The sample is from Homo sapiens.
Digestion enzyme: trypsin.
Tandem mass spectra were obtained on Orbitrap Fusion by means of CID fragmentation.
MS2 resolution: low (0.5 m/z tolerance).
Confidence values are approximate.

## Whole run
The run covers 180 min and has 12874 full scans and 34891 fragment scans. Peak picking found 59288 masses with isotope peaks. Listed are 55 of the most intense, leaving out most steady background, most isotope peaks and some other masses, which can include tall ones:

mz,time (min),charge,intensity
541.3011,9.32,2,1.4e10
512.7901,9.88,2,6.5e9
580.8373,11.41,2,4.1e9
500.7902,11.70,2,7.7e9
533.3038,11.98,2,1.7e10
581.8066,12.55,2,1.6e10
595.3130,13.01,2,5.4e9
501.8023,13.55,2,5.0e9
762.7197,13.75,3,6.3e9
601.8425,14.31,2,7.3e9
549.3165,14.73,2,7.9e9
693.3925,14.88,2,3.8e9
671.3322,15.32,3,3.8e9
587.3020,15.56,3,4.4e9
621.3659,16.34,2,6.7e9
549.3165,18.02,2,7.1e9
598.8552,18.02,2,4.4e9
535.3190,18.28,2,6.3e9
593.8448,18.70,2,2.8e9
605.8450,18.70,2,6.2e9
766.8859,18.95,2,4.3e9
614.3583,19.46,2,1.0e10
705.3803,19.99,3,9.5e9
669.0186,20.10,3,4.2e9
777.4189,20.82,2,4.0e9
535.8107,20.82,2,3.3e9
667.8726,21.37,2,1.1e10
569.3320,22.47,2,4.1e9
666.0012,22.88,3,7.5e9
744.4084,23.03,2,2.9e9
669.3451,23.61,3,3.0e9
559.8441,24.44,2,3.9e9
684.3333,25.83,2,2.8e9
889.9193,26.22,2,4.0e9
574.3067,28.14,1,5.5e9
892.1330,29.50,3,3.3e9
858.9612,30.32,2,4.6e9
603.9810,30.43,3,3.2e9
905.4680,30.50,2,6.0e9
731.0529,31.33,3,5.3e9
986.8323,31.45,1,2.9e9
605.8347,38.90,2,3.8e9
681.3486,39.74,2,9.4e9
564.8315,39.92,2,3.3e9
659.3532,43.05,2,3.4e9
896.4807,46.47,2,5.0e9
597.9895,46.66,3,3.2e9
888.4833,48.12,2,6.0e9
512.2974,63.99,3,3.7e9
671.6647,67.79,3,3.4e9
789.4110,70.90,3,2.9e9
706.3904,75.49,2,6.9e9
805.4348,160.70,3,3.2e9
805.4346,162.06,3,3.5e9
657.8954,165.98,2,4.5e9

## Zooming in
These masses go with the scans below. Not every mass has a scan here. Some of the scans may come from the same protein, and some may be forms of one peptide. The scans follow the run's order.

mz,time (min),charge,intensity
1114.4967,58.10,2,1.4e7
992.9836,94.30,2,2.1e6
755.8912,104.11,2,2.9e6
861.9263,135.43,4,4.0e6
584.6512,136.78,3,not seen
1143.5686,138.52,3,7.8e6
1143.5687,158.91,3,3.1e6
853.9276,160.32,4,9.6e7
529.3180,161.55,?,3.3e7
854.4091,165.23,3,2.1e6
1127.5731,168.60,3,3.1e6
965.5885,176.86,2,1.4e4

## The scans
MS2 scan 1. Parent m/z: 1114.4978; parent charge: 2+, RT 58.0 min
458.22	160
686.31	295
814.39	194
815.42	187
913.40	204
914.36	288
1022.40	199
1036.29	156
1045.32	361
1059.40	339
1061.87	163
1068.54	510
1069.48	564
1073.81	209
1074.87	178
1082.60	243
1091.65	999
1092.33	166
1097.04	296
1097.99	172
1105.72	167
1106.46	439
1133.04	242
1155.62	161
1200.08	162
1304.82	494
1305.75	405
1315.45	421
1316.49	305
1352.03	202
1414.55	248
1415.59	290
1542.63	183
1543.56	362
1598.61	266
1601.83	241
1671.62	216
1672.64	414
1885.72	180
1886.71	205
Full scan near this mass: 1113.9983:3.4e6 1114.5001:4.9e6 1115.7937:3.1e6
Top candidate: [+229.1629]-NNVEQVC[+57.0215]C[+57.0215]SFEC[+57.0215]Q[+0.9840]PAR
Conf.: 70%
Other possibilities: another sequence or form (confidence 30%)
Peak annotations: b_2 = 458.22, b_4 = 686.31, b_5 = 814.39, b_6 = 913.40, parent-H2O^2 = 1105.72, parent-NH3^2 = 1106.46, y_9 = 1155.62, y_10 = 1315.45, y_10+i = 1316.49, y_11 = 1414.55, y_12 = 1542.63, y_13 = 1671.62, b_13 = 1885.72, b_13+i = 1886.71

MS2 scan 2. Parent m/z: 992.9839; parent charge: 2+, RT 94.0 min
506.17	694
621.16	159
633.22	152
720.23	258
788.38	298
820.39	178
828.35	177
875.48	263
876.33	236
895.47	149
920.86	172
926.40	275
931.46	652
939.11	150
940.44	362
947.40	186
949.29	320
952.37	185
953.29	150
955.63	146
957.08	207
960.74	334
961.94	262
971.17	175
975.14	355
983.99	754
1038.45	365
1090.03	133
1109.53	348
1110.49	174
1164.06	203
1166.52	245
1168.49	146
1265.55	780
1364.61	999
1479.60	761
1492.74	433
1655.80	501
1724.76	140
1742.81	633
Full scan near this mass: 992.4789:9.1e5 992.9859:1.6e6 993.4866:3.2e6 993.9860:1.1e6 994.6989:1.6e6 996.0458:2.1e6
Top candidate: [+229.1629]-FEPGQSYAGVVQYSHS
Conf.: 99%
Peak annotations: b_2 = 506.17, y_5 = 621.16, y_6 = 720.23, b_5 = 788.38, b_6 = 875.48, y_8 = 876.33, b_15^2 = 940.44, y_9 = 947.40, parent-H2O^2 = 983.99, b_7 = 1038.45, b_8 = 1109.53, y_10 = 1110.49, b_9 = 1166.52, b_10 = 1265.55, b_11 = 1364.61, y_14 = 1479.60, b_12 = 1492.74, b_13 = 1655.80, b_14-H2O = 1724.76, b_14 = 1742.81

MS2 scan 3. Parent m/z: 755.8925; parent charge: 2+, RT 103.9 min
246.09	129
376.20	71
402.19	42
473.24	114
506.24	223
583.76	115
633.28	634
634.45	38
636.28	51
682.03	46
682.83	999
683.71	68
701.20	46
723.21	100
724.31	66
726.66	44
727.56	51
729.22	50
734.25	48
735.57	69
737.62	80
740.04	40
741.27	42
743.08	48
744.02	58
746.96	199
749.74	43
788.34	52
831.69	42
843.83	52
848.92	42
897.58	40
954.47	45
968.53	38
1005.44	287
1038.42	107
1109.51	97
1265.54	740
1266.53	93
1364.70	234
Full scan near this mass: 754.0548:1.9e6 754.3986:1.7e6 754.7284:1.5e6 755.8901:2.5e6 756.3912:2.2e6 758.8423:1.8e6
Relative to scan 2, the neutral mass is about 474.18 Da lighter. Shared peaks include scan 2's b_2, b_5, b_7, b_8, b_10 and b_11. Moved by the same mass: that scan's y_6 to 246.09 (y_2 here), y_8 to 402.19 (y_4 here), y_9 to 473.24 (y_5 here), y_10 to 636.28 (y_6 here), y_14 to 1005.44 (y_10 here).
Top candidate: [+229.1629]-FEPGQSYAGVVQ
Conf.: 99%
Peak annotations: y_2 = 246.09, y_4 = 402.19, y_5 = 473.24, b_2 = 506.24, y_6 = 636.28, y_7 = 723.21, parent-H2O^2 = 746.96, b_5 = 788.34, y_10 = 1005.44, b_7 = 1038.42, b_8 = 1109.51, b_10 = 1265.54, b_10+i = 1266.53, b_11 = 1364.70

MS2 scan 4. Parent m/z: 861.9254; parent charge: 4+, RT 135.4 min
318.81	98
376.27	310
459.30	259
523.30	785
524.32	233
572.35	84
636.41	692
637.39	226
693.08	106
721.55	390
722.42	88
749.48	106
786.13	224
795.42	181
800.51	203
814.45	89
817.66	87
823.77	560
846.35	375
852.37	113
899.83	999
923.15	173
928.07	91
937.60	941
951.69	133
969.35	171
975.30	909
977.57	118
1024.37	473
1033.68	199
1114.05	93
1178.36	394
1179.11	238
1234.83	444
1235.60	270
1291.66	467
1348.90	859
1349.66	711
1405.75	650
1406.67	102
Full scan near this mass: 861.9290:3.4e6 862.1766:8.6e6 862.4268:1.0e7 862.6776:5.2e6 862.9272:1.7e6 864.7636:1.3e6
Top candidate: [+229.1629]-GPEGPQGPP[+15.9949]GHQGP[+15.9949]P[+15.9949]GPDEC[+57.0215]EILDIIM[+15.9949]K[+229.1629]
Conf.: 15%
Other possibilities: [+229.1629]-GPEGPQGPP[+15.9949]GHQGPP[+15.9949]GP[+15.9949]DEC[+57.0215]EILDIIM[+15.9949]K[+229.1629] (confidence 15%); another sequence or form (confidence 70%)
The peaks do not settle the modification site.
Peak annotations, taking the likeliest candidate: y_3^2 = 318.81, y_1 = 376.27, y_2 = 523.30, y_2+i = 524.32, y_3 = 636.41, y_3+i = 637.39, b_12^2 = 693.08, b_13^2 = 721.55, y_4 = 749.48, b_6 = 795.42, b_7 = 852.37, b_18^2 = 969.35, y_6 = 977.57, b_19^2 = 1033.68, b_21^2 = 1178.36, b_22^2 = 1234.83, b_24^2 = 1348.90

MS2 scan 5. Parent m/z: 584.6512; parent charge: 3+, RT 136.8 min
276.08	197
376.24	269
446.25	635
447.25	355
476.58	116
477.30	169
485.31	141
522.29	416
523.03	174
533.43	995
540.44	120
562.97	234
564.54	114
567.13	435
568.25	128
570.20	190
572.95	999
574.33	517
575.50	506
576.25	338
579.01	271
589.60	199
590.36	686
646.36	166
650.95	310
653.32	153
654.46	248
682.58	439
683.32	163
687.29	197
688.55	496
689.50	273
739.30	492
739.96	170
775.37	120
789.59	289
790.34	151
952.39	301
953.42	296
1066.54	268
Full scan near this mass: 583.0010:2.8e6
Top candidate: [+229.1629]-YSDEVEIIQGLTR
Conf.: 99%
Peak annotations: y_2 = 276.08, y_4 = 446.25, b_6^2 = 476.58, b_7^2 = 533.43, a_3 = 567.13, y_5 = 574.33, b_8^2 = 589.60, b_10^2 = 682.58, y_6 = 687.29, b_11^2 = 739.30, b_12^2 = 789.59, b_6 = 952.39

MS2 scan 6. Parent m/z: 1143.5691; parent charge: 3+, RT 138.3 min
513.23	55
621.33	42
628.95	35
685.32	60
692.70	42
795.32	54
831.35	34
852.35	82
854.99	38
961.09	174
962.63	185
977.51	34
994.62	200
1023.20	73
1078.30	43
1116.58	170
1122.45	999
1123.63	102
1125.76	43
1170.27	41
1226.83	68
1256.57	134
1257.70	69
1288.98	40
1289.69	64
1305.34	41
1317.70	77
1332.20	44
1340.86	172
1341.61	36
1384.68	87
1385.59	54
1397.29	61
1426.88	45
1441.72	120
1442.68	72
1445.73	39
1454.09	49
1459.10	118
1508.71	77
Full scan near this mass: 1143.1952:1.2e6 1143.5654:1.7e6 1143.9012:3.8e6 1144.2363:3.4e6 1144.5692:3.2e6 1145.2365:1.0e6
Top candidate: [+229.1629]-GPEGPQGPP[+15.9949]GHQGPP[+15.9949]GPDEC[+57.0215]EILDIIM[+15.9949]K[+229.1629]
Conf.: 35%
Other possibilities: another sequence or form (confidence 65%)
Peak annotations: b_3 = 513.23, b_11^2 = 628.95, b_12^2 = 692.70, b_6 = 795.32, b_7 = 852.35, b_16^2 = 854.99, b_18^2 = 961.09, y_6 = 977.51, y_15^2 = 994.62, y_16^2 = 1023.20, b_11 = 1256.57, b_11+i = 1257.70, y_21^2 = 1288.98, y_22^2 = 1317.70, b_24^2 = 1340.86, b_12 = 1384.68, b_12+i = 1385.59, b_25^2 = 1397.29, b_13 = 1441.72, b_13+i = 1442.68, y_25^2 = 1459.10, y_10 = 1508.71

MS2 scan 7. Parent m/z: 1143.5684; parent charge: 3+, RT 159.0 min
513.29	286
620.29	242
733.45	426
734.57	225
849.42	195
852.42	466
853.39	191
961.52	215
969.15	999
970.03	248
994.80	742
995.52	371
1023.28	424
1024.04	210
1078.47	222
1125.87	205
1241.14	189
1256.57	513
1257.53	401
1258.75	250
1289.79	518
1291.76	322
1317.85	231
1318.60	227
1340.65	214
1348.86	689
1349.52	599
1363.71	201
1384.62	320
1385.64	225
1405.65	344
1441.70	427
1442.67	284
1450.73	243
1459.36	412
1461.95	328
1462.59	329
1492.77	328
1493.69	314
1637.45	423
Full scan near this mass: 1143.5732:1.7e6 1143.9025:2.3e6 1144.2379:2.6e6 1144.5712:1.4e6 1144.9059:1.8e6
Top candidate: [+229.1629]-GPEGPQGPP[+15.9949]GHQGP[+15.9949]P[+15.9949]GPDEC[+57.0215]EILDIIMK[+229.1629]
Conf.: 20%
Other possibilities: [+229.1629]-GPEGPQGPP[+15.9949]GHQGPP[+15.9949]GP[+15.9949]DEC[+57.0215]EILDIIMK[+229.1629] (confidence 10%); another sequence or form (confidence 70%)
The peaks do not settle the modification site.
Peak annotations, taking the likeliest candidate: b_3 = 513.29, y_3 = 620.29, y_4 = 733.45, y_4+i = 734.57, b_7 = 852.42, b_7+i = 853.39, y_6 = 961.52, b_18^2 = 969.15, y_15^2 = 994.80, y_16^2 = 1023.28, y_17-NH3^2 or y_17-H2O^2 = 1078.47, b_11 = 1256.57, b_11+i = 1257.53, y_22^2 = 1317.85, b_24^2 = 1348.86, y_9 = 1363.71, b_12 = 1384.62, b_12+i = 1385.64, b_13 = 1441.70, b_13+i = 1442.67, b_26^2 = 1461.95, y_10 = 1492.77, y_10+i = 1493.69

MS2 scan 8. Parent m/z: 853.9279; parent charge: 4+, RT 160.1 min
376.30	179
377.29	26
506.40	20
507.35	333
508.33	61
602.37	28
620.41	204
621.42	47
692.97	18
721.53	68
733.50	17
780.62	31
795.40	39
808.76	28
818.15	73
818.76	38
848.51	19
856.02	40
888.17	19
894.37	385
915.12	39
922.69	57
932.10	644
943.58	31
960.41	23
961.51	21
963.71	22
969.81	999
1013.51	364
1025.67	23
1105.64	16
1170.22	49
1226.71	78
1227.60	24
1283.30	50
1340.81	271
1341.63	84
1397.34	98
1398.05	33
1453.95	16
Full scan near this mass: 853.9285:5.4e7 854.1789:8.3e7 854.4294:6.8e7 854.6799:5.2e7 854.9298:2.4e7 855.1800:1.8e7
Top candidate: [+229.1629]-GPEGPQGPP[+15.9949]GHQGPP[+15.9949]GPDEC[+57.0215]EILDIIMK[+229.1629]
Conf.: 30%
Other possibilities: another sequence or form (confidence 70%)
Peak annotations: y_1 = 376.30, y_1+i = 377.29, y_2 = 507.35, y_2+i = 508.33, y_3 = 620.41, y_3+i = 621.42, b_13^2 = 721.53, y_4 = 733.50, b_6 = 795.40, y_5 = 848.51, y_6-H2O = 943.58, b_19^2 = 1025.67, b_21^2 = 1170.22, b_22^2 = 1226.71, b_23^2 = 1283.30, b_24^2 = 1340.81, b_25^2 = 1397.34

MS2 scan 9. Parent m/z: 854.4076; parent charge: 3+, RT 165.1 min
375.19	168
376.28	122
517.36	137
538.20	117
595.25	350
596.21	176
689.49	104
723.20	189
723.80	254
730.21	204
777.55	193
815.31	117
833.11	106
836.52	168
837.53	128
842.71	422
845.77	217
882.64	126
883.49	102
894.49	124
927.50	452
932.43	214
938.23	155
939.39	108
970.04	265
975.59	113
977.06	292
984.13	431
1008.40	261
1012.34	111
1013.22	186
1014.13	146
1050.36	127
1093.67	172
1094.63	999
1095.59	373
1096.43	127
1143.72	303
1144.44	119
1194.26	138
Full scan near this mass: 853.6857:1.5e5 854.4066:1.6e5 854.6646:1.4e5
Top candidate: [+229.1629]-DAM[+15.9949]DFINDATDVNDALGYVTR
Conf.: 90%
Peak annotations: y_3 = 375.19, y_4 = 538.20, y_5 = 595.25, y_5+i = 596.21, b_12^2 = 777.55, y_8 = 894.49, b_15^2 = 927.50, b_6 = 938.23, b_6+i = 939.39, b_16^2 = 984.13, y_9 = 1008.40, b_17^2 = 1012.34, b_19^2 = 1143.72, b_20^2 = 1194.26

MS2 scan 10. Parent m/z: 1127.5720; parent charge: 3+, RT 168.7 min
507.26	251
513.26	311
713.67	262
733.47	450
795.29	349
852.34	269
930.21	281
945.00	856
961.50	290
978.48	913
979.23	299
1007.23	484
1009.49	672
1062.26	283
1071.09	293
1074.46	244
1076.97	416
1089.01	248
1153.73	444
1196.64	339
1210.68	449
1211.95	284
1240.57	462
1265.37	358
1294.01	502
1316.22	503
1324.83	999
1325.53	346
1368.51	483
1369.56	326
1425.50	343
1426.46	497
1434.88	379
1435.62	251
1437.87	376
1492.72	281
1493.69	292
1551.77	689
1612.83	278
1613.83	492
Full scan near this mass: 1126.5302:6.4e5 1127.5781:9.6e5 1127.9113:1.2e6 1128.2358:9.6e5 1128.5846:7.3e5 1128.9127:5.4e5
Top candidate: [+229.1629]-GPEGPQGPPGHQGPPGPDEC[+57.0215]EILDIIMK[+229.1629]
Conf.: 99%
Peak annotations: y_2 = 507.26, b_3 = 513.26, b_13^2 = 713.67, y_4 = 733.47, b_6 = 795.29, b_7 = 852.34, y_14^2 = 930.21, b_18^2 = 945.00, y_6 = 961.50, y_15^2 = 978.48, y_16^2 = 1007.23, b_19^2 = 1009.49, y_17-H2O^2 = 1062.26, y_17^2 = 1071.09, y_7 = 1074.46, b_21^2 = 1153.73, b_22^2 = 1210.68, b_11 = 1240.57, y_21^2 = 1265.37, y_22^2 = 1294.01, b_24^2 = 1324.83, b_12 = 1368.51, b_12+i = 1369.56, b_13 = 1425.50, y_25^2 = 1434.88, b_26^2 = 1437.87, y_10 = 1492.72

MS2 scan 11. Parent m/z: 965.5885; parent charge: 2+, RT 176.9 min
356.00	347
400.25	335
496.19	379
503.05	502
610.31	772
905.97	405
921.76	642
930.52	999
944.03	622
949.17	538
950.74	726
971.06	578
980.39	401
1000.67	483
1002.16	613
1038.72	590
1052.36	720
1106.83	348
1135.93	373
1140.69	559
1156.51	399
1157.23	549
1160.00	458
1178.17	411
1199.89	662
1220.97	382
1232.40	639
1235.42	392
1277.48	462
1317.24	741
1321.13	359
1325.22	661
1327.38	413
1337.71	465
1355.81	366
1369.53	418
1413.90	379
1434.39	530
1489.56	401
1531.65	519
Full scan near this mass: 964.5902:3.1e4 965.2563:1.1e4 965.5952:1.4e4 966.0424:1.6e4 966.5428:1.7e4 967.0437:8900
Top candidate: unidentified

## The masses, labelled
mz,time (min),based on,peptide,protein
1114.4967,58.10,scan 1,[+229.1629]-NNVEQVC[+57.0215]C[+57.0215]SFEC[+57.0215]Q[+0.9840]PAR (uncertain),"COL6A1, if the peptide is right"
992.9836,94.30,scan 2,[+229.1629]-FEPGQSYAGVVQYSHS,COL6A1
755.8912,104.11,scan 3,[+229.1629]-FEPGQSYAGVVQ,COL6A1
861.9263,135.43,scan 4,[+229.1629]-GPEGPQGPP[+15.9949]GHQGP[+15.9949]P[+15.9949]GPDEC[+57.0215]EILDIIM[+15.9949]K[+229.1629] (only a guess),"COL6A1, if the peptide is right"
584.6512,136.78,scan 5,[+229.1629]-YSDEVEIIQGLTR,COL6A1
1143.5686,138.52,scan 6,[+229.1629]-GPEGPQGPP[+15.9949]GHQGPP[+15.9949]GPDEC[+57.0215]EILDIIM[+15.9949]K[+229.1629] (only a guess),"COL6A1, if the peptide is right"
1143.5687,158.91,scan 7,[+229.1629]-GPEGPQGPP[+15.9949]GHQGP[+15.9949]P[+15.9949]GPDEC[+57.0215]EILDIIMK[+229.1629] (only a guess),"COL6A1, if the peptide is right"
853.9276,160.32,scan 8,[+229.1629]-GPEGPQGPP[+15.9949]GHQGPP[+15.9949]GPDEC[+57.0215]EILDIIMK[+229.1629] (only a guess),"COL6A1, if the peptide is right"
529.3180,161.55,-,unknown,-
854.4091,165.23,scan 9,[+229.1629]-DAM[+15.9949]DFINDATDVNDALGYVTR,COL6A1
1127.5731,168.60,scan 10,[+229.1629]-GPEGPQGPPGHQGPPGPDEC[+57.0215]EILDIIMK[+229.1629],COL6A1
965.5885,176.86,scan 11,unknown,-

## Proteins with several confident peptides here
- Scans 2, 3, 5, 9 and 10: 5 peptides of Collagen alpha-1(VI) chain (COL6A1, P12109). These scans cover residues 93-105, 575-602, 653-668 and 905-925 of its 1028 residues. Scans 1, 4, 6, 7 and 8 may belong here too.